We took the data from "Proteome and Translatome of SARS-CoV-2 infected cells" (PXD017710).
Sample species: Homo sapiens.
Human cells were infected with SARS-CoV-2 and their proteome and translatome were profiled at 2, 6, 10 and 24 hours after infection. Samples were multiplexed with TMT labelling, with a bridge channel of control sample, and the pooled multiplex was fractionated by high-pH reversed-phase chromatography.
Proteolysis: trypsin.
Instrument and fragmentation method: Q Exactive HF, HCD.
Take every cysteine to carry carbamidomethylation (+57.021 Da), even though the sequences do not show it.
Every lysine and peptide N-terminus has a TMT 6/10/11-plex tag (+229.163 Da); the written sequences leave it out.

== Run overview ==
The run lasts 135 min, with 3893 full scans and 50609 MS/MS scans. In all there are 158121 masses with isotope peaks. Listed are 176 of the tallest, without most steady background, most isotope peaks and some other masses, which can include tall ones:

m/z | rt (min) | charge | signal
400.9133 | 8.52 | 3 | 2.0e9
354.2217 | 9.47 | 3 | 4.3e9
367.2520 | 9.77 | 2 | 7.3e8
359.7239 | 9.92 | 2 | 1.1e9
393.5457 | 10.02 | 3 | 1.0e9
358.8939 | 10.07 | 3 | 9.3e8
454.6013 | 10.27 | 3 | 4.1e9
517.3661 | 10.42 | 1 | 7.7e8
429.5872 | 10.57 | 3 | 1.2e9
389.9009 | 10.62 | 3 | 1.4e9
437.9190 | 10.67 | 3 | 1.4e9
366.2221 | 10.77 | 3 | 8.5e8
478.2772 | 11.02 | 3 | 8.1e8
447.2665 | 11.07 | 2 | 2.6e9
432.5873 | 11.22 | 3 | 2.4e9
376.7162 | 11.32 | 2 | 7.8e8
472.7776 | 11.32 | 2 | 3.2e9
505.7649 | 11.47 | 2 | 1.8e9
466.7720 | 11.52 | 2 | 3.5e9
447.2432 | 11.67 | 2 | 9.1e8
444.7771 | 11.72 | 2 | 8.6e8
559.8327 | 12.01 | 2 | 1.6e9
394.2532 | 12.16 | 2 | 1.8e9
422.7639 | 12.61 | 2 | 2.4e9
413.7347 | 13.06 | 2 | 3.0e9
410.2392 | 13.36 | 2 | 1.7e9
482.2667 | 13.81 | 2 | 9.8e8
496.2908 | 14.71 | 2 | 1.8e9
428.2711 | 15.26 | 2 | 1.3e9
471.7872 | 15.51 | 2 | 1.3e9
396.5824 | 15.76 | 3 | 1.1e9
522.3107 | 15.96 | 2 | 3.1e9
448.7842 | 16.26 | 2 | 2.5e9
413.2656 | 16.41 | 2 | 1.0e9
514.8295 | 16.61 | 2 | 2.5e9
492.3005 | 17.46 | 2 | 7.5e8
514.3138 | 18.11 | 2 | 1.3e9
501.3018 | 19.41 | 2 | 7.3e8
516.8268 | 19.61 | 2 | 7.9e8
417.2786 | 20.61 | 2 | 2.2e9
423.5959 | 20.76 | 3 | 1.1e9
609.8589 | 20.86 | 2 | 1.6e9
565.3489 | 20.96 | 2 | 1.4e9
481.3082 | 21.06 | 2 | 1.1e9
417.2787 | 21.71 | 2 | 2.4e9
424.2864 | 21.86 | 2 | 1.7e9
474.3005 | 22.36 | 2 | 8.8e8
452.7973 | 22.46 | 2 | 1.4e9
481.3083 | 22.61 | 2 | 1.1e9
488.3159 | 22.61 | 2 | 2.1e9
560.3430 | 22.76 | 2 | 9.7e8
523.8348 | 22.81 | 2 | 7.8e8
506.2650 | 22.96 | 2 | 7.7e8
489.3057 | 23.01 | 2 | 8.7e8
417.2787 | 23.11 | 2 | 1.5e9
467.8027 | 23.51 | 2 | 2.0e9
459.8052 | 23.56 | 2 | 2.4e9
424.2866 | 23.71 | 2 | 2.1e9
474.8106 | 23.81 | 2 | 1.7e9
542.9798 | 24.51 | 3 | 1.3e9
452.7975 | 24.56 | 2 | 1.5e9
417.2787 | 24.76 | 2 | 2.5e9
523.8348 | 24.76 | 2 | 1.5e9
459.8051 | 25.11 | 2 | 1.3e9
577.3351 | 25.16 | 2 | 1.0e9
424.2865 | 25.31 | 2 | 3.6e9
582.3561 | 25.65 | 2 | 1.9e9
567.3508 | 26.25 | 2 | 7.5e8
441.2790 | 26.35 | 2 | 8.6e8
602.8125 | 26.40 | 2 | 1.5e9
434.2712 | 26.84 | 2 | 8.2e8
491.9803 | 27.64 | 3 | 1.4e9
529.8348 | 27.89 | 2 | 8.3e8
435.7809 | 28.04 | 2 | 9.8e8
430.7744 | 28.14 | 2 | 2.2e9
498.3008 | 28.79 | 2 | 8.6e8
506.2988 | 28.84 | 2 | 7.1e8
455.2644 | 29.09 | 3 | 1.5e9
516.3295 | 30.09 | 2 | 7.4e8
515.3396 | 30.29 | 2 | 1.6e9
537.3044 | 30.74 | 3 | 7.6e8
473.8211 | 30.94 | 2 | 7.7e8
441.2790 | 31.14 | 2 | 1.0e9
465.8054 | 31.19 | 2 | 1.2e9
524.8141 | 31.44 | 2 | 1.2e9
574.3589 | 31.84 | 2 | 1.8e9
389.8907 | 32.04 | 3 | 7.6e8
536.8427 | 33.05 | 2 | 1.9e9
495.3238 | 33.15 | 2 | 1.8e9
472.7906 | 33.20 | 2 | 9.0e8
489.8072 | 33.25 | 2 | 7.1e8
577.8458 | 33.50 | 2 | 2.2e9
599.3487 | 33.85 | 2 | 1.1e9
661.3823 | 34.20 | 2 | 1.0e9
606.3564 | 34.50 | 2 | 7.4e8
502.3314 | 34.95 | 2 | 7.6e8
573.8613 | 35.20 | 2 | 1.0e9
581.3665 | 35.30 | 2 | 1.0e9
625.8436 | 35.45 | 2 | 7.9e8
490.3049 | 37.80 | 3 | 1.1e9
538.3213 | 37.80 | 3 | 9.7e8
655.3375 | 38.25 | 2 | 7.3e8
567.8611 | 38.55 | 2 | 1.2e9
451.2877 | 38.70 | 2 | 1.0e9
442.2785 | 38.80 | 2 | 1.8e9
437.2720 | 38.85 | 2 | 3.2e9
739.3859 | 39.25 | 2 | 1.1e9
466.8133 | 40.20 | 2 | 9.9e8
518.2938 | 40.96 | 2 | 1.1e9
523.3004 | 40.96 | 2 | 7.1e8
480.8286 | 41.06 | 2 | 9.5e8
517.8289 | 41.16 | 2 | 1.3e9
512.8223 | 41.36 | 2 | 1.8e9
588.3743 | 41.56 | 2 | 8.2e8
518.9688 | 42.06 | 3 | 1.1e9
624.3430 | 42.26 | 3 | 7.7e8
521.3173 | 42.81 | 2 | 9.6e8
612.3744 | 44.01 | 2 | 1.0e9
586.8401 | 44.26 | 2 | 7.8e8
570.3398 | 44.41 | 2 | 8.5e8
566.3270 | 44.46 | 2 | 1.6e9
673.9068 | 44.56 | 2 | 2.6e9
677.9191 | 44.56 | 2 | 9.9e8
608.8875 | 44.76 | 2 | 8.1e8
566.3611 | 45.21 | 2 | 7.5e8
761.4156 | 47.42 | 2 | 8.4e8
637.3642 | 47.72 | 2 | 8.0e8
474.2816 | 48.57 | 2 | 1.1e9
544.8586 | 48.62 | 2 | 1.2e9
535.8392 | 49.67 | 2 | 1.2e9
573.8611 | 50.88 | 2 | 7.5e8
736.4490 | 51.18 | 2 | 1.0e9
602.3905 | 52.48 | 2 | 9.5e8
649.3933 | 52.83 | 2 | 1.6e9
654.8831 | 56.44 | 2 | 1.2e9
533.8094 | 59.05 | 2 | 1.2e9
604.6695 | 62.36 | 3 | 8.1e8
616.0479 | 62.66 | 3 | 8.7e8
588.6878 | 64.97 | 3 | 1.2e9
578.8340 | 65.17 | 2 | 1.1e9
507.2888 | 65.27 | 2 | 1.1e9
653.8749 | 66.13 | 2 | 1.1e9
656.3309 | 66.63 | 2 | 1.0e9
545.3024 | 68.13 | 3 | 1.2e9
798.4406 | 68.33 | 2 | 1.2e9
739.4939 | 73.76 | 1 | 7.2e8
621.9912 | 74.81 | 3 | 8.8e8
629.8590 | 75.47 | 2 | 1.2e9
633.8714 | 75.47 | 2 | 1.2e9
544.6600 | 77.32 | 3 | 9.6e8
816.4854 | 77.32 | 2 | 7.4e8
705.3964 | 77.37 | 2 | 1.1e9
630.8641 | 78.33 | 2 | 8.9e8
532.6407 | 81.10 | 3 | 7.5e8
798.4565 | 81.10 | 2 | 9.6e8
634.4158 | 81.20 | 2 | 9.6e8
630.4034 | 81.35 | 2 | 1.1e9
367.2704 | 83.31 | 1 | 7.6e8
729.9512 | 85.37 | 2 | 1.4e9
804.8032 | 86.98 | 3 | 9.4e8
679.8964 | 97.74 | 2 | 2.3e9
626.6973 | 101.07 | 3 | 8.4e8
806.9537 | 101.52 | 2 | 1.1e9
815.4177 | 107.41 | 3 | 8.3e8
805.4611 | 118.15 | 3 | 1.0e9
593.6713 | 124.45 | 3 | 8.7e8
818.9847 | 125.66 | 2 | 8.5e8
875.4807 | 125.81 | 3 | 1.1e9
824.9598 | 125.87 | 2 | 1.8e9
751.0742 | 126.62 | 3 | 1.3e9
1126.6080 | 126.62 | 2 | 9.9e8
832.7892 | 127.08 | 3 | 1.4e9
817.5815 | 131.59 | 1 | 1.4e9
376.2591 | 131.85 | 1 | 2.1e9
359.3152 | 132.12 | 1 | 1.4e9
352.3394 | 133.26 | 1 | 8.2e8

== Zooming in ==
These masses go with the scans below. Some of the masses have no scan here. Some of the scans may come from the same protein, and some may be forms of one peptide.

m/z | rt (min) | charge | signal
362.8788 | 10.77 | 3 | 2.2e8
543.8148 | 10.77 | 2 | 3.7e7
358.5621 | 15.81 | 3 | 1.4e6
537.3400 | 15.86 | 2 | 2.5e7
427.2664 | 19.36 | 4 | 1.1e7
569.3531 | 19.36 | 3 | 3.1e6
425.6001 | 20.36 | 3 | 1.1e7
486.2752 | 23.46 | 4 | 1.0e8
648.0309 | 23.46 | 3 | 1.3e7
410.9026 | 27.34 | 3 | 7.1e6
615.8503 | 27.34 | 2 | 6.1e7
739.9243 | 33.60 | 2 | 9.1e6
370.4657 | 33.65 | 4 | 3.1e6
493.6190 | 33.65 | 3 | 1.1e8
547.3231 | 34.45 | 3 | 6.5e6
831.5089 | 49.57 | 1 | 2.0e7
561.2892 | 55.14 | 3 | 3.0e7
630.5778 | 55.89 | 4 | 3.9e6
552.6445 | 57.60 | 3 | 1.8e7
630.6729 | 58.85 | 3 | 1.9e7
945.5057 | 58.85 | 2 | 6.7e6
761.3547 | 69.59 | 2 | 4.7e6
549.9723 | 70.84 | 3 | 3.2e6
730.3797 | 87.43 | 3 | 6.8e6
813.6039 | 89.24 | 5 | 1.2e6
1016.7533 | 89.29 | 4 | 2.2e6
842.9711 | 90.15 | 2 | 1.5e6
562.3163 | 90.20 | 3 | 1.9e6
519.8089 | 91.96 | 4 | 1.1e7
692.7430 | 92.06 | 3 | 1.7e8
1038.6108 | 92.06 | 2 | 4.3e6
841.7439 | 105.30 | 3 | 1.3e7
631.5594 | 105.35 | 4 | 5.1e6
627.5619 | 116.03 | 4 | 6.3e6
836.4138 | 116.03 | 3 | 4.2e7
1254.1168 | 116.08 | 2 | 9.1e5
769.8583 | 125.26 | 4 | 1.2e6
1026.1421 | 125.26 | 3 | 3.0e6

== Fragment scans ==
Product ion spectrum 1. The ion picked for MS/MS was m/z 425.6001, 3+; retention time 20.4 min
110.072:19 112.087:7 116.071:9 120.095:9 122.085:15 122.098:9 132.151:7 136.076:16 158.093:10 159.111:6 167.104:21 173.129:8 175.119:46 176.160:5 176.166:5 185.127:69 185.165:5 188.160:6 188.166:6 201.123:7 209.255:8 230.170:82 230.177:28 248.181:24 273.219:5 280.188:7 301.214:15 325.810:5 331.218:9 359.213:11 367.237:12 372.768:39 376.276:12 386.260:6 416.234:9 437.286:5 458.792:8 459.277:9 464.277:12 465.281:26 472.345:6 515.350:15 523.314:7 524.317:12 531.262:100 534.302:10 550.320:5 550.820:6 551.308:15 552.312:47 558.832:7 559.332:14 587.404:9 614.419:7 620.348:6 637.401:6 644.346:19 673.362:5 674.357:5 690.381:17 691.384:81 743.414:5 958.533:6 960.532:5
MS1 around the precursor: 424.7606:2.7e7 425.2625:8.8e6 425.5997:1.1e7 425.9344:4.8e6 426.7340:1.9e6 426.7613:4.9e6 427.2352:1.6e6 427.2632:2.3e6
ID: EGDIVKR
Match probability: 99%
Identified fragments: {"175.119": "y_1 +R", "372.768": "y_4^2 +IVK", "458.792": "y_6^2 +GD", "359.213": "b_1 +E", "416.234": "b_2 +G", "531.262": "b_3 +D", "644.346": "b_4 +I", "743.414": "b_5 +V", "158.093": "y_1-17", "515.350": "y_2-17", "614.419": "y_3-17", "331.218": "a_1", "112.087": "immonium R-17", "230.170": "cleaved tag"}

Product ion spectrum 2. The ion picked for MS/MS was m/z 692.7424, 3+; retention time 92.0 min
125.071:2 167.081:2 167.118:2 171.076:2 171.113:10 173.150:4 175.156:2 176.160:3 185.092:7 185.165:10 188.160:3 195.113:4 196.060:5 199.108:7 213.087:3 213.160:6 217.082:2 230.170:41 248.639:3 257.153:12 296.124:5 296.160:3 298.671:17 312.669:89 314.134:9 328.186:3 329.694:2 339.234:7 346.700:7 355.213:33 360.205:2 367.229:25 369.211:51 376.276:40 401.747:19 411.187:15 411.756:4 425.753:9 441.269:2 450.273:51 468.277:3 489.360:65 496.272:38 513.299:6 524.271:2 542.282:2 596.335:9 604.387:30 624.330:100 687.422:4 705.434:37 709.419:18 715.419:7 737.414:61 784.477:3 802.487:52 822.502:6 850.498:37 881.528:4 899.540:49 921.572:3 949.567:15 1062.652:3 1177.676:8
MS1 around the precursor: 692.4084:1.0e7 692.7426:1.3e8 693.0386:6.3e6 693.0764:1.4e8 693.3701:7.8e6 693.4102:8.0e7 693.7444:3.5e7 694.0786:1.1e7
ID: HEQILVLDPPTDLK
Match probability: 99%
Identified fragments: {"376.276": "y_1 +K", "489.360": "y_2 +L", "604.387": "y_3 +D", "705.434": "y_4 +T", "802.487": "y_5 +P", "401.747": "y_5^2", "899.540": "y_6 +P", "450.273": "y_6^2", "367.229": "b_1 +H", "496.272": "b_2 +E", "248.639": "b_2^2", "624.330": "b_3 +Q", "312.669": "b_3^2", "737.414": "b_4 +I", "369.211": "b_4^2", "850.498": "b_5 +L", "425.753": "b_5^2", "949.567": "b_6 +V", "1062.652": "b_7 +L", "1177.676": "b_8 +D", "687.422": "y_4-18", "784.477": "y_5-18", "881.528": "y_6-18", "441.269": "y_6-18^2", "360.205": "b_4-18^2", "339.234": "a_1", "468.277": "a_2", "596.335": "a_3", "709.419": "a_4", "822.502": "a_5", "921.572": "a_6", "167.118": "int(PP-28)", "171.113": "int(PT-28)", "185.092": "int(DP-28)", "185.165": "int(LV-28)", "195.113": "int(PP)", "199.108": "int(PT)", "213.087": "int(DP)", "213.160": "int(LV)", "217.082": "int(TD)", "296.124": "int(PTD-18)", "296.160": "int(PPT)", "314.134": "int(PTD)", "328.186": "int(VLD)", "411.187": "int(DPPT)", "524.271": "int(PPTDL)", "230.170": "cleaved tag"}

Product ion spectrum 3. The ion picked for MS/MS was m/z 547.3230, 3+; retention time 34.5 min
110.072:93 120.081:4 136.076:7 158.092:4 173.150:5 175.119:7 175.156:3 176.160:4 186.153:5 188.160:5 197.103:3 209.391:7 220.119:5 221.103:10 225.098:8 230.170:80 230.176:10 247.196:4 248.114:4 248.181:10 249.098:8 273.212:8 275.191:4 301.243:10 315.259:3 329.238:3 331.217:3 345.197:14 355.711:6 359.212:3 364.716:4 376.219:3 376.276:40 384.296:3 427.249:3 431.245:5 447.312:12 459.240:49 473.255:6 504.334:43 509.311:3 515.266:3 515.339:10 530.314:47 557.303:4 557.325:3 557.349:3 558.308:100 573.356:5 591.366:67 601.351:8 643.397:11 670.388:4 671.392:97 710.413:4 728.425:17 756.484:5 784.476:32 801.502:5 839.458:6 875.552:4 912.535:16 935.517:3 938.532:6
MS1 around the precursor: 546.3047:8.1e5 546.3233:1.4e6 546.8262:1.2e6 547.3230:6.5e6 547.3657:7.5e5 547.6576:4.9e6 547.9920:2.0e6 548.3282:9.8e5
ID: DNVLIQHSGAK
Match probability: 99%
Identified fragments: {"376.276": "y_1 +K", "447.312": "y_2 +A", "504.334": "y_3 +G", "591.366": "y_4 +S", "728.425": "y_5 +H", "364.716": "y_5^2", "345.197": "b_1 +D", "459.240": "b_2 +N", "558.308": "b_3 +V", "671.392": "b_4 +L", "784.476": "b_5 +I", "912.535": "b_6 +Q", "573.356": "y_4-18", "710.413": "y_5-18", "355.711": "y_5-18^2", "839.458": "y_6-17", "431.245": "a_2", "530.314": "a_3", "643.397": "a_4", "756.484": "a_5", "197.103": "int(HS-28)", "225.098": "int(HS)", "110.072": "immonium H", "230.170": "cleaved tag"}

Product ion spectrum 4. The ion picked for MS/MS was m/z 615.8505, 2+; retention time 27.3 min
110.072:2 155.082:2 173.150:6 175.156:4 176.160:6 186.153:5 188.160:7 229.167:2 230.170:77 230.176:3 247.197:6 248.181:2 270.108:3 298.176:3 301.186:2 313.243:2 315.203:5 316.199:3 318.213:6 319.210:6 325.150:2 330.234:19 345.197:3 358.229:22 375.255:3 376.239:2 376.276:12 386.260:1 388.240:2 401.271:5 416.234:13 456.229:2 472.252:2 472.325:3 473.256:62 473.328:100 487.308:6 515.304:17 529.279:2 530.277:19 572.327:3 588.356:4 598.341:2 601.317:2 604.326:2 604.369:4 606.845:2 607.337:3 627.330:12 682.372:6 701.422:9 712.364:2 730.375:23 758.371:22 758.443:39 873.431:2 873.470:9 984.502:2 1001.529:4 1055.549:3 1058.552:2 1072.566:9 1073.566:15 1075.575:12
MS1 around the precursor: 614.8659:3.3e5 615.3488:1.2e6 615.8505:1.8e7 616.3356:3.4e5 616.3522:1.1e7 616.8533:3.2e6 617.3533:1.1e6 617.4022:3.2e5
ID: QDGPMPK
Match probability: 99%
Identified fragments: {"376.276": "y_1 +K", "473.328": "y_2 +P", "604.369": "y_3 +M", "701.422": "y_4 +P", "758.443": "y_5 +G", "873.470": "y_6 +D", "358.229": "b_1 +Q", "473.256": "b_2 +D", "530.277": "b_3 +G", "627.330": "b_4 +P", "758.371": "b_5 +M", "456.229": "b_2-17", "330.234": "a_1", "730.375": "a_5", "606.845": "p-18^2", "607.337": "p-17^2", "155.082": "int(GP)", "270.108": "int(DGP)", "230.170": "cleaved tag"}

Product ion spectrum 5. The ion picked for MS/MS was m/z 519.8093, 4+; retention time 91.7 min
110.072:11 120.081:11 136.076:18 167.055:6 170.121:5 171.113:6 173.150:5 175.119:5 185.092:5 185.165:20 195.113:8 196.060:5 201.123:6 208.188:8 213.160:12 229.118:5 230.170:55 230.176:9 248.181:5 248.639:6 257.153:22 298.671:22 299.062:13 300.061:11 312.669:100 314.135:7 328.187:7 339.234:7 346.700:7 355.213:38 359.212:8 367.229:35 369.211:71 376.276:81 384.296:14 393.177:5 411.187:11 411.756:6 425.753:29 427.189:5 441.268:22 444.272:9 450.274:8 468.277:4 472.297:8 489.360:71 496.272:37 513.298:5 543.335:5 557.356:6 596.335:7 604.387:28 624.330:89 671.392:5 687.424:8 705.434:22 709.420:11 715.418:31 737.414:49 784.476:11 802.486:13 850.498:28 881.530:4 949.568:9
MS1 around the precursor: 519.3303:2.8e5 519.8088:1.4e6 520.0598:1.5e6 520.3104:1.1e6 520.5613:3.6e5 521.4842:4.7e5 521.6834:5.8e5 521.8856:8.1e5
Same neutral mass as scan 2, at another charge and at about the same time. Shared peaks include scan 2's b_5^2, b_6, y_1, y_2, y_3, y_4, y_5 and y_6^2.
ID: HEQILVLDPPTDLK
Match probability: 99%
Identified fragments: {"376.276": "y_1 +K", "489.360": "y_2 +L", "604.387": "y_3 +D", "705.434": "y_4 +T", "802.486": "y_5 +P", "450.274": "y_6^2 +P", "367.229": "b_1 +H", "496.272": "b_2 +E", "248.639": "b_2^2", "624.330": "b_3 +Q", "312.669": "b_3^2", "737.414": "b_4 +I", "369.211": "b_4^2", "850.498": "b_5 +L", "425.753": "b_5^2", "949.568": "b_6 +V", "687.424": "y_4-18", "784.476": "y_5-18", "881.530": "y_6-18", "441.268": "y_6-18^2", "339.234": "a_1", "468.277": "a_2", "596.335": "a_3", "709.420": "a_4", "185.165": "int(LV-28)", "195.113": "int(PP)", "201.123": "int(LD-28)", "213.160": "int(LV)", "229.118": "int(LD)", "314.135": "int(PTD)", "328.187": "int(VLD)", "411.187": "int(DPPT)", "110.072": "immonium H", "230.170": "cleaved tag"}

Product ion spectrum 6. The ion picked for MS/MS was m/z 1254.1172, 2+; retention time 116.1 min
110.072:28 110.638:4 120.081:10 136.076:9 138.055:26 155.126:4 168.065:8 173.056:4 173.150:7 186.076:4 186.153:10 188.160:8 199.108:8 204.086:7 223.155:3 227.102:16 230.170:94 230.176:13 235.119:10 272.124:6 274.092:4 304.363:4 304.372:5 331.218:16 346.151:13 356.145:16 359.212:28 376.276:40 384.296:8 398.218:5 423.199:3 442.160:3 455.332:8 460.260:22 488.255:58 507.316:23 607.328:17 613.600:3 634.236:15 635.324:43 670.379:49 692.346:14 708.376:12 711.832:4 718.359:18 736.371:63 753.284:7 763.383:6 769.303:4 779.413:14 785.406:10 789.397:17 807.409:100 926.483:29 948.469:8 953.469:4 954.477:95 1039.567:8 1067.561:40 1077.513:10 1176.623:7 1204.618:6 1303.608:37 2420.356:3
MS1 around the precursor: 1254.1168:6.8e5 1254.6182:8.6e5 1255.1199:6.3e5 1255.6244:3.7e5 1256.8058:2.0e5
ID: EEFTAFLHPEEYDYMK
Match probability: 99%
Identified fragments: {"376.276": "y_1 +K", "507.316": "y_2 +M", "670.379": "y_3 +Y", "785.406": "y_4 +D", "948.469": "y_5 +Y", "1077.513": "y_6 +E", "1303.608": "y_8 +PE", "359.212": "b_1 +E", "488.255": "b_2 +E", "635.324": "b_3 +F", "736.371": "b_4 +T", "807.409": "b_5 +A", "954.477": "b_6 +F", "1067.561": "b_7 +L", "1204.618": "b_8 +H", "711.832": "y_9-18^2", "718.359": "b_4-18", "789.397": "b_5-18", "331.218": "a_1", "460.260": "a_2", "607.328": "a_3", "708.376": "a_4", "779.413": "a_5", "926.483": "a_6", "1039.567": "a_7", "1176.623": "a_8", "199.108": "int(PE-28)", "227.102": "int(PE)", "235.119": "int(HP)", "356.145": "int(PEE)", "398.218": "int(FLH)", "442.160": "int(YDY)", "634.236": "int(PEEYD)", "110.072": "immonium H", "120.081": "immonium F", "136.076": "immonium Y", "230.170": "cleaved tag"}

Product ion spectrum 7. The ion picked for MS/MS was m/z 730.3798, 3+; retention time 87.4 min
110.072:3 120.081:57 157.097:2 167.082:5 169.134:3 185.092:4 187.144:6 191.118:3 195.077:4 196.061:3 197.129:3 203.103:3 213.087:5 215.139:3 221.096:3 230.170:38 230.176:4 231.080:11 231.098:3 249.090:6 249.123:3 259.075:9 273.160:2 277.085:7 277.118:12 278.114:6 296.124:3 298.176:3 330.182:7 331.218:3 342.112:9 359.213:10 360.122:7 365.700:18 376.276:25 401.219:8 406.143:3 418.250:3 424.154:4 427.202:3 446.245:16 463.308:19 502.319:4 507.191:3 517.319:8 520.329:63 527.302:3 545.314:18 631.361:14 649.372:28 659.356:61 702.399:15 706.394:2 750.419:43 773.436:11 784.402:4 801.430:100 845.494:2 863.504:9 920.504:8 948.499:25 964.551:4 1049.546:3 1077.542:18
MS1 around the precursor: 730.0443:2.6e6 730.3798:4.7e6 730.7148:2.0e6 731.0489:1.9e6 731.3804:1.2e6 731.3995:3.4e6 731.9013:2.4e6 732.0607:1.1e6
ID: unassigned
Part of the spectrum fits: ESVNAAFEM(ox)TLTEGSK (3+), giving y_1 376.276, b_2 446.245, y_2 463.308, y_3 520.329, b_3 545.314, y_4 649.372, b_4 659.356, y_5 750.419, b_6 801.430, y_6 863.504, b_7 948.499, y_7 964.551, b_8 1077.542

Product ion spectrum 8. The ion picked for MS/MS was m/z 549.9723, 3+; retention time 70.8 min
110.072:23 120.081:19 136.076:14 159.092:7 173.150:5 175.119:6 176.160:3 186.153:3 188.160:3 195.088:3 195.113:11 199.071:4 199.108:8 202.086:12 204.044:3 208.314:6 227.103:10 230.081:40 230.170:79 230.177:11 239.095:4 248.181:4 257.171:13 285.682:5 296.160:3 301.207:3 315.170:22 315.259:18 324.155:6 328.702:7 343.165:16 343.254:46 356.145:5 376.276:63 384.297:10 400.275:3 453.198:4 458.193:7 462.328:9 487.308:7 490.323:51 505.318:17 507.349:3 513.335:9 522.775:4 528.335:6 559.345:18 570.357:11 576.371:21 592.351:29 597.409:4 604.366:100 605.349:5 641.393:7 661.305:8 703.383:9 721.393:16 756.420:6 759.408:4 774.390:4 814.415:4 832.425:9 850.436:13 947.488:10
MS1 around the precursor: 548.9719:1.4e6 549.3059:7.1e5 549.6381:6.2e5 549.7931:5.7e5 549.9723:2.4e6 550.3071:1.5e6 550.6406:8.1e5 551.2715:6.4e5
ID: LFNPPEESEK
Match probability: 99%
Identified fragments: {"376.276": "y_1 +K", "505.318": "y_2 +E", "592.351": "y_3 +S", "721.393": "y_4 +E", "850.436": "y_5 +E", "947.488": "y_6 +P", "522.775": "y_7^2 +P", "343.254": "b_1 +L", "490.323": "b_2 +F", "604.366": "b_3 +N", "487.308": "y_2-18", "703.383": "y_4-18", "832.425": "y_5-18", "315.259": "a_1", "462.328": "a_2", "576.371": "a_3", "195.113": "int(PP)", "199.108": "int(PE-28)", "227.103": "int(PE)", "324.155": "int(PPE)", "356.145": "int(PEE)", "453.198": "int(PPEE)", "120.081": "immonium F", "230.170": "cleaved tag"}

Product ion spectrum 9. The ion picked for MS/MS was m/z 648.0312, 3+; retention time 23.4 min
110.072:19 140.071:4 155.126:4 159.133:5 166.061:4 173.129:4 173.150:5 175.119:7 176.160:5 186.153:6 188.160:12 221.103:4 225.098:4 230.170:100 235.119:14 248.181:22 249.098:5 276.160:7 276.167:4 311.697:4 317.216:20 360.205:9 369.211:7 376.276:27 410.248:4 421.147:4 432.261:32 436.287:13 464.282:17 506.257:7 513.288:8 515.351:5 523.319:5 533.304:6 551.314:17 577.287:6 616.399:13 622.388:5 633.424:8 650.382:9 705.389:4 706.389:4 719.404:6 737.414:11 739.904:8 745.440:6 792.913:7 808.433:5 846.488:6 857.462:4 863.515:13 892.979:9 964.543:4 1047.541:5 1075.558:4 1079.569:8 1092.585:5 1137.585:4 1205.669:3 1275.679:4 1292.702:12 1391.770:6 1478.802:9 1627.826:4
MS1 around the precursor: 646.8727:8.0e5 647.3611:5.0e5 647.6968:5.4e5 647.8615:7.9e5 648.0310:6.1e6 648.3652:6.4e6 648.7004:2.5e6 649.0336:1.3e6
ID: PHSVSLNDTETRK
Match probability: 99%
Identified fragments: {"376.276": "y_1 +K", "633.424": "y_3 +TR", "317.216": "y_3^2", "863.515": "y_5 +TE", "432.261": "y_5^2", "1092.585": "y_7 +ND", "1205.669": "y_8 +L", "1292.702": "y_9 +S", "1391.770": "y_10 +V", "1478.802": "y_11 +S", "739.904": "y_11^2", "808.433": "y_12^2 +H", "464.282": "b_2 +PH", "551.314": "b_3 +S", "276.160": "b_3^2", "650.382": "b_4 +V", "737.414": "b_5 +S", "369.211": "b_5^2", "964.543": "b_7 +LN", "1079.569": "b_8 +D", "515.351": "y_2-17", "616.399": "y_3-17", "745.440": "y_4-17", "846.488": "y_5-17", "1075.558": "y_7-17", "1275.679": "y_9-17", "533.304": "b_3-18", "719.404": "b_5-18", "360.205": "b_5-18^2", "436.287": "a_2", "523.319": "a_3", "622.388": "a_4", "225.098": "int(HS)", "110.072": "immonium H", "230.170": "cleaved tag"}

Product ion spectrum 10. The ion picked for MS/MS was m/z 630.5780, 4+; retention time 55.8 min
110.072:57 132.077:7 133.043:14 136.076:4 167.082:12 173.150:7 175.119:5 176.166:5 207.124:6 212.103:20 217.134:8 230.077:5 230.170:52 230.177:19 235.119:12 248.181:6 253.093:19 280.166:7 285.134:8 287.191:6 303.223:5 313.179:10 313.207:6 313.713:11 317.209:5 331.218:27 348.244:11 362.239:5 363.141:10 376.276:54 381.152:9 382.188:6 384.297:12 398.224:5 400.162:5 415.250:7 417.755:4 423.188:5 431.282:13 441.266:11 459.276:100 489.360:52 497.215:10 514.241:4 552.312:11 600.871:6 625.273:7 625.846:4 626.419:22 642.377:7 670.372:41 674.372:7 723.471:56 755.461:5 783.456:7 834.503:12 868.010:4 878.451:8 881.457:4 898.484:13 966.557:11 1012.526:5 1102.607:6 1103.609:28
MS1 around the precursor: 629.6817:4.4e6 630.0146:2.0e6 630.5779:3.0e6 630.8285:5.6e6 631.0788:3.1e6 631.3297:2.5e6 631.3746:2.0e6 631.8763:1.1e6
ID: TQPNLDNCPFHDQPHLK
Match probability: 99%
Identified fragments: {"376.276": "y_1 +K", "489.360": "y_2 +L", "626.419": "y_3 +H", "313.713": "y_3^2", "723.471": "y_4 +P", "362.239": "y_4^2", "966.557": "y_6 +DQ", "1103.609": "y_7 +H", "552.312": "y_7^2", "625.846": "y_8^2 +F", "674.372": "y_9^2 +P", "331.218": "b_1 +T", "459.276": "b_2 +Q", "670.372": "b_4 +PN", "783.456": "b_5 +L", "898.484": "b_6 +D", "1012.526": "b_7 +N", "834.503": "y_5-17", "417.755": "y_5-17^2", "441.266": "b_2-18", "881.457": "b_6-17", "303.223": "a_1", "431.282": "a_2", "642.377": "a_4", "755.461": "a_5", "207.124": "int(PH-28)", "212.103": "int(PN)", "230.077": "int(DN)", "235.119": "int(PH)", "253.093": "int(HD)", "285.134": "int(FH)", "381.152": "int(HDQ)", "382.188": "int(PFH)", "400.162": "int(FHD)", "497.215": "int(PFHD)", "625.273": "int(PFHDQ)", "110.072": "immonium H", "133.043": "immonium C(cam)", "230.170": "cleaved tag"}

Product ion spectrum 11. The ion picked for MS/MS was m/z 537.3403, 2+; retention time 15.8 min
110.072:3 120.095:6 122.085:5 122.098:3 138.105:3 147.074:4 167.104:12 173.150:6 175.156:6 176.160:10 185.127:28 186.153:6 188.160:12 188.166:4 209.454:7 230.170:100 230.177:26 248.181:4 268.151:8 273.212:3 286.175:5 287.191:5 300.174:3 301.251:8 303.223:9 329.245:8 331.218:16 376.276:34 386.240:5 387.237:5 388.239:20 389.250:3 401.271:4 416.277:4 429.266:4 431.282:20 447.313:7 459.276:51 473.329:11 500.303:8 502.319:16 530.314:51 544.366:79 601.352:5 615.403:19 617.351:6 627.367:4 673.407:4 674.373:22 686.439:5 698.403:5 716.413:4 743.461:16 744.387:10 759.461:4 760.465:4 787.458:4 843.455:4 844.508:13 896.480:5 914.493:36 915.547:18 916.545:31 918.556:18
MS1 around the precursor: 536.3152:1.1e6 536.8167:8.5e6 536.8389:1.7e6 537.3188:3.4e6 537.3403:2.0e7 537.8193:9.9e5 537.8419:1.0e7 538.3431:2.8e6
ID: TGAAPAK
Match probability: 99%
Identified fragments: {"376.276": "y_1 +K", "447.313": "y_2 +A", "544.366": "y_3 +P", "615.403": "y_4 +A", "686.439": "y_5 +A", "743.461": "y_6 +G", "331.218": "b_1 +T", "388.239": "b_2 +G", "459.276": "b_3 +A", "530.314": "b_4 +A", "627.367": "b_5 +P", "698.403": "b_6 +A", "303.223": "a_1", "431.282": "a_3", "502.319": "a_4", "230.170": "cleaved tag"}

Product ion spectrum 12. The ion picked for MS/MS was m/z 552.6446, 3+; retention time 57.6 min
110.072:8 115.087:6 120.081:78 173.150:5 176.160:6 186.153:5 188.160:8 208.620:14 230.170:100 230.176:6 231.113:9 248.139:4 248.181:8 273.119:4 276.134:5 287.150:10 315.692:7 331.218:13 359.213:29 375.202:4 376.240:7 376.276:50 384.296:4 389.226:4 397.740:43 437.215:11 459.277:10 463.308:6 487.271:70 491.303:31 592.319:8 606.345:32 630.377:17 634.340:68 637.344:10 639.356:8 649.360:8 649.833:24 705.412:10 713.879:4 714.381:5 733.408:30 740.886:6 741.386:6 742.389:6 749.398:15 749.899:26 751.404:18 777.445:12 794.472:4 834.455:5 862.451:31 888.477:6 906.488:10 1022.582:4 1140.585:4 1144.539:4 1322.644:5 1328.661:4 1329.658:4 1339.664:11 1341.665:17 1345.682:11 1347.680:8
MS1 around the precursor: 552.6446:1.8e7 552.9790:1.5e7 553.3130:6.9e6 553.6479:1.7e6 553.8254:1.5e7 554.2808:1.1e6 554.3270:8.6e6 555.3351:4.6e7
ID: EQFVEFRDK
Match probability: 99%
Identified fragments: {"376.276": "y_1 +K", "491.303": "y_2 +D", "794.472": "y_4 +FR", "397.740": "y_4^2", "1022.582": "y_6 +VE", "649.360": "y_8^2 +QF", "359.213": "b_1 +E", "487.271": "b_2 +Q", "634.340": "b_3 +F", "733.408": "b_4 +V", "862.451": "b_5 +E", "630.377": "y_3-17", "315.692": "y_3-17^2", "777.445": "y_4-17", "389.226": "y_4-17^2", "906.488": "y_5-17", "331.218": "a_1", "459.277": "a_2", "606.345": "a_3", "705.412": "a_4", "834.455": "a_5", "248.139": "int(QF-28)", "276.134": "int(QF)", "375.202": "int(QFV)", "120.081": "immonium F", "230.170": "cleaved tag"}

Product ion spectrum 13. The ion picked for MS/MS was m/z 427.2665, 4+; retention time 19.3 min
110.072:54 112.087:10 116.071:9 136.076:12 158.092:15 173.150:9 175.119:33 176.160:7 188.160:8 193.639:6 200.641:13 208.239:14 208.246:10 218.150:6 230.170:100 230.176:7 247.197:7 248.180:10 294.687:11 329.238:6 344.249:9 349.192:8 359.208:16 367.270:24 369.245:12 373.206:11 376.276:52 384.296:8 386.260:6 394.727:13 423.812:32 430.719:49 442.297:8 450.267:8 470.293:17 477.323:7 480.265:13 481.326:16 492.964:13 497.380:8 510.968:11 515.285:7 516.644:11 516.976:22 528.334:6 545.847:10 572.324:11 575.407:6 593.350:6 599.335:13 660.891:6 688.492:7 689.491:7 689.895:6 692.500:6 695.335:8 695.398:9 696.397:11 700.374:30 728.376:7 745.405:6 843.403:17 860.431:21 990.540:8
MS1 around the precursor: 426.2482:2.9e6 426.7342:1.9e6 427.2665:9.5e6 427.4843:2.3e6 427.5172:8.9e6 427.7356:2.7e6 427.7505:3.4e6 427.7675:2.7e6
ID: RTEEDLKK
Match probability: 99%
Identified fragments: {"376.276": "y_1 +K", "367.270": "y_2^2 +K", "423.812": "y_3^2 +L", "481.326": "y_4^2 +D", "545.847": "y_5^2 +E", "660.891": "y_7^2 +TE", "193.639": "b_1^2 +R", "745.405": "b_4 +TEE", "373.206": "b_4^2", "860.431": "b_5 +D", "430.719": "b_5^2", "470.293": "b_2-17", "599.335": "b_3-17", "728.376": "b_4-17", "843.403": "b_5-17", "112.087": "immonium R-17", "230.170": "cleaved tag"}

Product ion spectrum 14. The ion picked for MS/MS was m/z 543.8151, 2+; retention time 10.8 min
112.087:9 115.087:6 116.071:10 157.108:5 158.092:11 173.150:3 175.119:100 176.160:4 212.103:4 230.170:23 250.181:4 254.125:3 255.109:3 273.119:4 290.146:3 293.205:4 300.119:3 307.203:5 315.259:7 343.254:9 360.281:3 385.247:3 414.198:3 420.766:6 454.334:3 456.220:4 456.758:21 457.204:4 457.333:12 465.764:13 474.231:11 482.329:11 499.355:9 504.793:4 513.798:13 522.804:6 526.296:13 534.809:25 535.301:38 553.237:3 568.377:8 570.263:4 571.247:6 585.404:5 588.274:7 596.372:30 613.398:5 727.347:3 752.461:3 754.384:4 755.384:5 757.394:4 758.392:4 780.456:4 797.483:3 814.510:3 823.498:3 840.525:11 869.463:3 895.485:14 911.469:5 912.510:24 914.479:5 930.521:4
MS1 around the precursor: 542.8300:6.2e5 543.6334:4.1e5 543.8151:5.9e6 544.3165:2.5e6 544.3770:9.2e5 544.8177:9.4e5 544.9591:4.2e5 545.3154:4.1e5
ID: LRNPSDR
Match probability: 95%
Identified fragments: {"175.119": "y_1 +R", "290.146": "y_2 +D", "474.231": "y_4 +PS", "588.274": "y_5 +N", "343.254": "b_1 +L", "499.355": "b_2 +R", "613.398": "b_3 +N", "797.483": "b_5 +PS", "912.510": "b_6 +D", "456.758": "b_6^2", "157.108": "y_1-18", "158.092": "y_1-17", "273.119": "y_2-17", "456.220": "y_4-18", "457.204": "y_4-17", "570.263": "y_5-18", "571.247": "y_5-17", "727.347": "y_6-17", "482.329": "b_2-17", "596.372": "b_3-17", "780.456": "b_5-17", "895.485": "b_6-17", "315.259": "a_1", "585.404": "a_3", "534.809": "p-18^2", "535.301": "p-17^2", "212.103": "int(NP)", "300.119": "int(PSD)", "112.087": "immonium R-17", "230.170": "cleaved tag"}

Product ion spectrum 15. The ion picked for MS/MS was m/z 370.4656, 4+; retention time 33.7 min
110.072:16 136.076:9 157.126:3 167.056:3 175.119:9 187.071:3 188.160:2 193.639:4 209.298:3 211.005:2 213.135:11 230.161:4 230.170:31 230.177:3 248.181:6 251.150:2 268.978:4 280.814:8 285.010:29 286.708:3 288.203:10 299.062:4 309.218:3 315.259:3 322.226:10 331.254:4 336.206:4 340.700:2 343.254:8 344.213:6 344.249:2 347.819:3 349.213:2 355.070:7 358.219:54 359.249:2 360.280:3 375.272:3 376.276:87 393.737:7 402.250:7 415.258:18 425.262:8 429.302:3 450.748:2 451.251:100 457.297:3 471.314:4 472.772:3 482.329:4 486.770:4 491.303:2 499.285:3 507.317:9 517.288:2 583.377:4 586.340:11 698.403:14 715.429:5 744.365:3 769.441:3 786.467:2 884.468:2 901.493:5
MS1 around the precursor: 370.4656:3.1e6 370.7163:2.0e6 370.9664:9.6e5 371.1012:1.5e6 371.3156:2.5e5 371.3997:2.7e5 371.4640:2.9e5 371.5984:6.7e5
ID: RLTDADAMK
Match probability: 99%
Identified fragments: {"376.276": "y_1 +K", "507.317": "y_2 +M", "193.639": "b_1^2 +R", "715.429": "b_4 +LTD", "358.219": "b_4^2", "786.467": "b_5 +A", "393.737": "b_5^2", "901.493": "b_6 +D", "451.251": "b_6^2", "486.770": "b_7^2 +A", "359.249": "y_1-17", "482.329": "b_2-17", "583.377": "b_3-17", "698.403": "b_4-17", "349.213": "b_4-18^2", "769.441": "b_5-17", "884.468": "b_6-17", "187.071": "int(DA)", "230.170": "cleaved tag"}

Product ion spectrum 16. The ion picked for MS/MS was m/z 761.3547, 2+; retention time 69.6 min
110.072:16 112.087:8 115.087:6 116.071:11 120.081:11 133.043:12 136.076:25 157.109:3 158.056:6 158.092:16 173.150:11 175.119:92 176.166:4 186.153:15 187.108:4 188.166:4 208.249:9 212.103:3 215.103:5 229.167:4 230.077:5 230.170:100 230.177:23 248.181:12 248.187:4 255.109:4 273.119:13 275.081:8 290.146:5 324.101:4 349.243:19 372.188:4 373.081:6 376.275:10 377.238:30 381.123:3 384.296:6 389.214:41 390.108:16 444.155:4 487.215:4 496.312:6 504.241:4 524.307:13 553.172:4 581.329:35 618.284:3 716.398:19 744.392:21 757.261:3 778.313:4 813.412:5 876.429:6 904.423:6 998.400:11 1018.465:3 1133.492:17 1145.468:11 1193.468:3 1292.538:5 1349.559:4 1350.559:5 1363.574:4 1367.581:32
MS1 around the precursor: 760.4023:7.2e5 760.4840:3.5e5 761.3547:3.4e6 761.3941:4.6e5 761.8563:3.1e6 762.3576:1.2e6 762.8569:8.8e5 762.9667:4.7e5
ID: FFGYCNDVDR
Match probability: 99%
Identified fragments: {"175.119": "y_1 +R", "290.146": "y_2 +D", "389.214": "y_3 +V", "504.241": "y_4 +D", "618.284": "y_5 +N", "778.313": "y_6 +C", "998.400": "y_8 +GY", "1145.468": "y_9 +F", "377.238": "b_1 +F", "524.307": "b_2 +F", "581.329": "b_3 +G", "744.392": "b_4 +Y", "904.423": "b_5 +C", "1018.465": "b_6 +N", "1133.492": "b_7 +D", "157.109": "y_1-18", "158.092": "y_1-17", "273.119": "y_2-17", "372.188": "y_3-17", "487.215": "y_4-17", "349.243": "a_1", "496.312": "a_2", "716.398": "a_4", "876.429": "a_5", "187.108": "int(DV-28)", "215.103": "int(DV)", "230.077": "int(ND)", "275.081": "int(CN)", "324.101": "int(YC)", "381.123": "int(GYC)", "390.108": "int(CND)", "553.172": "int(YCND)", "112.087": "immonium R-17", "120.081": "immonium F", "133.043": "immonium C(cam)", "136.076": "immonium Y", "230.170": "cleaved tag"}

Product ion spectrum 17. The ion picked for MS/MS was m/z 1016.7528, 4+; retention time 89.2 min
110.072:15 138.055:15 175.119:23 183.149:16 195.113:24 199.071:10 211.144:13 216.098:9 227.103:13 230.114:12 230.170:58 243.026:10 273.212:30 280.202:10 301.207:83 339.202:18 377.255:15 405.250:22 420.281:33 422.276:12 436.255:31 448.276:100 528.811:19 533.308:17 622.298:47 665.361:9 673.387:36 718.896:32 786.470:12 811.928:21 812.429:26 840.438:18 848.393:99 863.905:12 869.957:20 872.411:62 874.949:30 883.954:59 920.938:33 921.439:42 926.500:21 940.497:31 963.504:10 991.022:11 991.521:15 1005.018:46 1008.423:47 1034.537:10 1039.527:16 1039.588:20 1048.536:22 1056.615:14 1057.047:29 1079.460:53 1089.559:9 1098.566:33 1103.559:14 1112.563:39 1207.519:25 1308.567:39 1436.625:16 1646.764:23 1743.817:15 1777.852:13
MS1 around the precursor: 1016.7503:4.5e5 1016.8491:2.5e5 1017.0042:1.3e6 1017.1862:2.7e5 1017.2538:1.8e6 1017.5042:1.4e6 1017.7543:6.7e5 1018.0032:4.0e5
ID: AFPQLGGRPGPEGEGSLESQPPPLQTQACPESSCLR
Match probability: 99%
Identified fragments: {"175.119": "y_1 +R", "622.298": "y_5", "848.393": "y_7 +PE", "1008.423": "y_8 +C", "1079.460": "y_9 +A", "1207.519": "y_10 +Q", "1308.567": "y_11 +T", "1436.625": "y_12 +Q", "1646.764": "y_14 +PL", "1743.817": "y_15 +P", "872.411": "y_15^2", "920.938": "y_16^2 +P", "301.207": "b_1 +A", "448.276": "b_2 +F", "673.387": "b_4 +PQ", "786.470": "b_5 +L", "1056.615": "b_8 +GGR", "528.811": "b_8^2", "718.896": "b_12^2", "811.928": "b_14^2 +GE", "840.438": "b_15^2 +G", "883.954": "b_16^2 +S", "940.497": "b_17^2 +L", "1005.018": "b_18^2 +E", "1048.536": "b_19^2 +S", "1112.563": "b_20^2 +Q", "863.905": "y_15-17^2", "1039.588": "b_8-17", "874.949": "b_16-18^2", "1039.527": "b_19-18^2", "1103.559": "b_20-18^2", "273.212": "a_1", "420.281": "a_2", "183.149": "int(PL-28)", "195.113": "int(PP)", "211.144": "int(PL)", "216.098": "int(SQ)", "227.103": "int(PE)", "230.114": "int(QT)", "339.202": "int(PQL)", "405.250": "int(PPPL)", "436.255": "int(PPLQ)", "533.308": "int(PPPLQ)", "665.361": "int(PPLQTQ)", "230.170": "cleaved tag", "812.429": "b_14^2 M+1", "921.439": "y_16^2 M+1"}

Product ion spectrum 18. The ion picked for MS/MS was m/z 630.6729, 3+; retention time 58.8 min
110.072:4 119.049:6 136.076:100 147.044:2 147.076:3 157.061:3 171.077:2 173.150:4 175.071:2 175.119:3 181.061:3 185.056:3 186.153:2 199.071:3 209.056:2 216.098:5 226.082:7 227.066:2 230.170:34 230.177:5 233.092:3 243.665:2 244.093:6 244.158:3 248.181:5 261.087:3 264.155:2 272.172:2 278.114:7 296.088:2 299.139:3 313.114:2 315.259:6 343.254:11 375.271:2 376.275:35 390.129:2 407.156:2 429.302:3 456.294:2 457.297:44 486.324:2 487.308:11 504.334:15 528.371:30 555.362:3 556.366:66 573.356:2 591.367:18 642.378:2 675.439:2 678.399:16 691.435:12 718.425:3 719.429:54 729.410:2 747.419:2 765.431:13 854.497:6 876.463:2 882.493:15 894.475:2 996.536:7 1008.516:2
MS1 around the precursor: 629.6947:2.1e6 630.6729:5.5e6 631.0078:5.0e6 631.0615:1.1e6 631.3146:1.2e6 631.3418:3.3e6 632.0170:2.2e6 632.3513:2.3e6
ID: INVYYNESSSQK
Match probability: 99%
Identified fragments: {"376.275": "y_1 +K", "504.334": "y_2 +Q", "591.367": "y_3 +S", "678.399": "y_4 +S", "765.431": "y_5 +S", "894.475": "y_6 +E", "1008.516": "y_7 +N", "343.254": "b_1 +I", "457.297": "b_2 +N", "556.366": "b_3 +V", "719.429": "b_4 +Y", "882.493": "b_5 +Y", "996.536": "b_6 +N", "486.324": "y_2-18", "487.308": "y_2-17", "244.158": "y_2-17^2", "573.356": "y_3-18", "747.419": "y_5-18", "876.463": "y_6-18", "315.259": "a_1", "429.302": "a_2", "528.371": "a_3", "691.435": "a_4", "854.497": "a_5", "147.076": "int(SS-28)", "157.061": "int(SS-18)", "175.071": "int(SS)", "216.098": "int(SQ)", "226.082": "int(NE-18)", "244.093": "int(NE)", "278.114": "int(YN)", "407.156": "int(YNE)", "136.076": "immonium Y", "230.170": "cleaved tag"}

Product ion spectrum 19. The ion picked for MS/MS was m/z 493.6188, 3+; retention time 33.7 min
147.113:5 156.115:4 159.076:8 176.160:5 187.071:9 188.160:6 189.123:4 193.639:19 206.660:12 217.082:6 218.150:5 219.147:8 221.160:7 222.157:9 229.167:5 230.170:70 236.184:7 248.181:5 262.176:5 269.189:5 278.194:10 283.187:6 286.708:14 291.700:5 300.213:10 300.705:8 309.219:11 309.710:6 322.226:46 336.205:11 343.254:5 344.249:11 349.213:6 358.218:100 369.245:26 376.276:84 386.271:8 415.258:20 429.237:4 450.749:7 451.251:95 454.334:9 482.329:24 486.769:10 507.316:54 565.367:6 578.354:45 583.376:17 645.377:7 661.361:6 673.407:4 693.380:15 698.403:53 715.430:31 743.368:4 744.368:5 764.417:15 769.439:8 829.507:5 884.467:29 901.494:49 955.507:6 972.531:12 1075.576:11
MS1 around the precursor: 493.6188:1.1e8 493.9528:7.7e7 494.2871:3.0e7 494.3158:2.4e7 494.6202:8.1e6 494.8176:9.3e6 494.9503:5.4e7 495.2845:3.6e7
The same neutral mass as scan 15, in a different charge state and at about the same time. The peaks in common include that scan's b_1^2, b_4, b_4^2, b_6, b_6^2, b_7^2, y_1 and y_2.
ID: RLTDADAMK
Match probability: 99%
Identified fragments: {"376.276": "y_1 +K", "507.316": "y_2 +M", "578.354": "y_3 +A", "693.380": "y_4 +D", "764.417": "y_5 +A", "386.271": "b_1 +R", "193.639": "b_1^2", "300.705": "b_3^2 +LT", "715.430": "b_4 +D", "358.218": "b_4^2", "901.494": "b_6 +AD", "451.251": "b_6^2", "972.531": "b_7 +A", "486.769": "b_7^2", "482.329": "b_2-17", "583.376": "b_3-17", "291.700": "b_3-18^2", "698.403": "b_4-17", "349.213": "b_4-18^2", "769.439": "b_5-17", "884.467": "b_6-17", "955.507": "b_7-17", "159.076": "int(DA-28)", "187.071": "int(DA)", "217.082": "int(TD)", "230.170": "cleaved tag"}

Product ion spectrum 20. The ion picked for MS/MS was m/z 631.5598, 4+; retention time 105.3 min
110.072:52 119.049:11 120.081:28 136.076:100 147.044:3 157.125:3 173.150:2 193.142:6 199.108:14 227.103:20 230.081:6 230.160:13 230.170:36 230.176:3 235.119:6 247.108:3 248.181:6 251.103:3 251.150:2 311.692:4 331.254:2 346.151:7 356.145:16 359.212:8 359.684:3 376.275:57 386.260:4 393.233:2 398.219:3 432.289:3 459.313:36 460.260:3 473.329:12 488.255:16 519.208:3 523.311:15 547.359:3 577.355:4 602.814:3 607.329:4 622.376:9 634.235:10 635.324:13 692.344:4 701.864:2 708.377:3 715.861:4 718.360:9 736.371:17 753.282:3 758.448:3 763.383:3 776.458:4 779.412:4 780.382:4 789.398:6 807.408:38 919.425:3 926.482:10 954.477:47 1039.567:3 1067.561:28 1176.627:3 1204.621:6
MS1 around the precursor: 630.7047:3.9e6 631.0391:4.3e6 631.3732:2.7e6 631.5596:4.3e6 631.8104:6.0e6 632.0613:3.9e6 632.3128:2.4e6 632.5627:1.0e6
Compared with scan 6, this peptide measures about 15.99 Da heavier. Shared peaks include scan 6's b_2, b_3, b_4, b_5, b_6, b_7, b_8 and y_1. Moved by the same mass: that scan's y_2 to 523.311.
ID: EEFTAFLHPEEYDYM(ox)K
Match probability: 99%
Identified fragments: {"376.275": "y_1 +K", "523.311": "y_2 +M(ox)", "359.212": "b_1 +E", "488.255": "b_2 +E", "635.324": "b_3 +F", "736.371": "b_4 +T", "807.408": "b_5 +A", "954.477": "b_6 +F", "1067.561": "b_7 +L", "1204.621": "b_8 +H", "602.814": "b_8^2", "715.861": "b_10^2 +PE", "780.382": "b_11^2 +E", "919.425": "b_13^2 +YD", "459.313": "y_2-64", "622.376": "y_3-64", "718.360": "b_4-18", "789.398": "b_5-18", "460.260": "a_2", "607.329": "a_3", "708.377": "a_4", "779.412": "a_5", "926.482": "a_6", "1039.567": "a_7", "1176.627": "a_8", "199.108": "int(PE-28)", "227.103": "int(PE)", "235.119": "int(HP)", "251.150": "int(LH)", "356.145": "int(PEE)", "398.219": "int(FLH)", "519.208": "int(PEEY)", "634.235": "int(PEEYD)", "110.072": "immonium H", "120.081": "immonium F", "136.076": "immonium Y", "230.170": "cleaved tag"}

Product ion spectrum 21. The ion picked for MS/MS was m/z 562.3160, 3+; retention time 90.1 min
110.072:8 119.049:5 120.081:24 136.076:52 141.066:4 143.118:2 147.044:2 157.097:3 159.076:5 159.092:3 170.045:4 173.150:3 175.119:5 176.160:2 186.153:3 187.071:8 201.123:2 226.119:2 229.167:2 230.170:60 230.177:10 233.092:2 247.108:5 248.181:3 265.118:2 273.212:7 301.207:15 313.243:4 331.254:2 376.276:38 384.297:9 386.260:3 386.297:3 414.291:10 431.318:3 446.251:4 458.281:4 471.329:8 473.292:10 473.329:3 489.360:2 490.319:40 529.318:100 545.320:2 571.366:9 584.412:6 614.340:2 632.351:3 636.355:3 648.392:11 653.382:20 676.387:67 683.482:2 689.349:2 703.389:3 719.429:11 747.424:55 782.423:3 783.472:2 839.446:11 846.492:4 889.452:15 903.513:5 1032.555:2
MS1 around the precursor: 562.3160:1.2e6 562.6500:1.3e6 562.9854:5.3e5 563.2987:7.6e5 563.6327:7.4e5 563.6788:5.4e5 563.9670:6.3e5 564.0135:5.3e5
ID: ALDFAVGEYNK
Match probability: 99%
Identified fragments: {"376.276": "y_1 +K", "490.319": "y_2 +N", "653.382": "y_3 +Y", "782.423": "y_4 +E", "839.446": "y_5 +G", "301.207": "b_1 +A", "414.291": "b_2 +L", "529.318": "b_3 +D", "676.387": "b_4 +F", "747.424": "b_5 +A", "846.492": "b_6 +V", "903.513": "b_7 +G", "1032.555": "b_8 +E", "473.292": "y_2-17", "636.355": "y_3-17", "273.212": "a_1", "386.297": "a_2", "648.392": "a_4", "719.429": "a_5", "157.097": "int(VG)", "159.076": "int(GE-28)", "187.071": "int(GE)", "120.081": "immonium F", "136.076": "immonium Y", "230.170": "cleaved tag"}

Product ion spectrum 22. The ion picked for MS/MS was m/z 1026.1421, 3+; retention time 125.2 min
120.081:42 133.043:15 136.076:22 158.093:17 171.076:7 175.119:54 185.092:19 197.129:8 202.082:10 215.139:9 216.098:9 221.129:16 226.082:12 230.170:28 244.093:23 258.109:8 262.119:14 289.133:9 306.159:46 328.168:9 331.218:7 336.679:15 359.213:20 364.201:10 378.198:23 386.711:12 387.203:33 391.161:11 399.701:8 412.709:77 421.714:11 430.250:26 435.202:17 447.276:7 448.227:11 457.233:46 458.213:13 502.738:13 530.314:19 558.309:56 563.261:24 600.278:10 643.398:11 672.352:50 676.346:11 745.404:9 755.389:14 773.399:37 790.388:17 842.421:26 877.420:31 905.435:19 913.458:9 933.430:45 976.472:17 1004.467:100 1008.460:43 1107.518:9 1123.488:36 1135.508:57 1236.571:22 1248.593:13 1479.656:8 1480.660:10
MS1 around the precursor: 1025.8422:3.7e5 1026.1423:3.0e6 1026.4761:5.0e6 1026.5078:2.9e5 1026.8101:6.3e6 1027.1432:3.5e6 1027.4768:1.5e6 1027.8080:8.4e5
ID: EAQNTCAMLTTFNEIDMSNIQEMR
Match probability: 99%
Identified fragments: {"175.119": "y_1 +R", "306.159": "y_2 +M", "435.202": "y_3 +E", "563.261": "y_4 +Q", "676.346": "y_5 +I", "790.388": "y_6 +N", "877.420": "y_7 +S", "1008.460": "y_8 +M", "1123.488": "y_9 +D", "1236.571": "y_10 +I", "1479.656": "y_12 +NE", "359.213": "b_1 +E", "430.250": "b_2 +A", "558.309": "b_3 +Q", "672.352": "b_4 +N", "773.399": "b_5 +T", "933.430": "b_6 +C", "1004.467": "b_7 +A", "1135.508": "b_8 +M", "1248.593": "b_9 +L", "158.093": "y_1-17", "289.133": "y_2-17", "755.389": "b_5-18", "331.218": "a_1", "530.314": "a_3", "745.404": "a_5", "905.435": "a_6", "976.472": "a_7", "1107.518": "a_8", "197.129": "int(LT-18)", "202.082": "int(SN)", "215.139": "int(LT)", "216.098": "int(NT)", "226.082": "int(NE-18)", "244.093": "int(NE)", "258.109": "int(QE)", "262.119": "int(FN)", "391.161": "int(FNE)", "120.081": "immonium F", "133.043": "immonium C(cam)", "230.170": "cleaved tag", "1480.660": "y_12 M+1"}

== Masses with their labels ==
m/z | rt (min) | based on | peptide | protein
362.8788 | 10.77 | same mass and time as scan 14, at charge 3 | LRNPSDR | VAPA
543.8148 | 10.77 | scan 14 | LRNPSDR | VAPA
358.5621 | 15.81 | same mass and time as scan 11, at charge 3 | TGAAPAK | DLST
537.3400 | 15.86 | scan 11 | TGAAPAK | DLST
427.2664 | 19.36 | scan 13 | RTEEDLKK | TSG101
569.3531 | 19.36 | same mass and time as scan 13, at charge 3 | RTEEDLKK | TSG101
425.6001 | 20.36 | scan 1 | EGDIVKR | ATP5F1A
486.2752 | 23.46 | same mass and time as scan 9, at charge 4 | PHSVSLNDTETRK | VAPA
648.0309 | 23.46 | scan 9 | PHSVSLNDTETRK | VAPA
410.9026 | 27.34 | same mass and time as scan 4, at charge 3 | QDGPMPK | VAPA
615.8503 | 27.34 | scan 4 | QDGPMPK | VAPA
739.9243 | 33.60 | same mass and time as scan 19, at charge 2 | RLTDADAMK | ATP5F1A
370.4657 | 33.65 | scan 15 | RLTDADAMK | ATP5F1A
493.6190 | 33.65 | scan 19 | RLTDADAMK | ATP5F1A
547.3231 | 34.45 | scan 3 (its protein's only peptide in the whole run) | DNVLIQHSGAK | ARHGEF10L (rests on one peptide)
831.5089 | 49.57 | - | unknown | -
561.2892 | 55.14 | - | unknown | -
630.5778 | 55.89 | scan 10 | TQPNLDNCPFHDQPHLK | CST3
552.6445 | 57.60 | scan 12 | EQFVEFRDK | CALU
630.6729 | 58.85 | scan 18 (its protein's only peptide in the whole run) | INVYYNESSSQK | TUBB6 (rests on one peptide)
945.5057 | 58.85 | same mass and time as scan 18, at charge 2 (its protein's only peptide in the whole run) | INVYYNESSSQK | TUBB6 (rests on one peptide)
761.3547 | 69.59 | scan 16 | FFGYCNDVDR | CMC2
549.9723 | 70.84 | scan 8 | LFNPPEESEK | CMC2
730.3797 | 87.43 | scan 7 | unknown | -
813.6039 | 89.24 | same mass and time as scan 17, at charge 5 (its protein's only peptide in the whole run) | AFPQLGGRPGPEGEGSLESQPPPLQTQACPESSCLR | HEXIM1 (rests on one peptide)
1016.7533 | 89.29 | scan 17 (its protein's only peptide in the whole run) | AFPQLGGRPGPEGEGSLESQPPPLQTQACPESSCLR | HEXIM1 (rests on one peptide)
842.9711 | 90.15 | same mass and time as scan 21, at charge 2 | ALDFAVGEYNK | CST3
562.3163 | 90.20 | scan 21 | ALDFAVGEYNK | CST3
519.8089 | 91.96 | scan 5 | HEQILVLDPPTDLK | VAPA
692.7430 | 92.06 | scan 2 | HEQILVLDPPTDLK | VAPA
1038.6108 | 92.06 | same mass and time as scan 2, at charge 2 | HEQILVLDPPTDLK | VAPA
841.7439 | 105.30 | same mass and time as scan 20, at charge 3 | EEFTAFLHPEEYDYM(ox)K | CALU
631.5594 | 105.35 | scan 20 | EEFTAFLHPEEYDYM(ox)K | CALU
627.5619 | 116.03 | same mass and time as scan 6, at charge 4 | EEFTAFLHPEEYDYMK | CALU
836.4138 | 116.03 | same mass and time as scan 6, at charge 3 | EEFTAFLHPEEYDYMK | CALU
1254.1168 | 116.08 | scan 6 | EEFTAFLHPEEYDYMK | CALU
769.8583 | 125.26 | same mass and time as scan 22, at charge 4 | EAQNTCAMLTTFNEIDMSNIQEMR | DLST
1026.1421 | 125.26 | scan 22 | EAQNTCAMLTTFNEIDMSNIQEMR | DLST

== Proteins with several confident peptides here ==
- Scans 1, 15 and 19: 2 peptides of ATP synthase F(1) complex subunit alpha, mitochondrial (ATP5F1A, P25705). These scans cover residues 127-133 and 262-270 of its 553 residues.
- Scans 2, 4, 5, 9 and 14: 4 peptides of Vesicle-associated membrane protein-associated protein A (VAPA, Q9P0L0). These scans cover residues 11-24, 39-45 and 155-174 of its 249 residues.
- Scans 6, 12 and 20: 2 peptides of Calumenin (CALU, O43852). These scans cover residues 174-189 and 235-243 of its 315 residues.
- Scans 8 and 16: 2 peptides of COX assembly mitochondrial protein 2 homolog (CMC2, Q9NRP2). These scans cover residues 33-42 and 70-79 of its 79 residues.
- Scans 10 and 21: 2 peptides of Cystatin-C (CST3, P01034). These scans cover residues 52-62 and 102-118 of its 146 residues.
- Scans 11 and 22: 2 peptides of Dihydrolipoyllysine-residue succinyltransferase component of 2-oxoglutarate dehydrogenase complex, mitochondrial (DLST, P36957). These scans cover residues 146-152 and 240-263 of its 453 residues.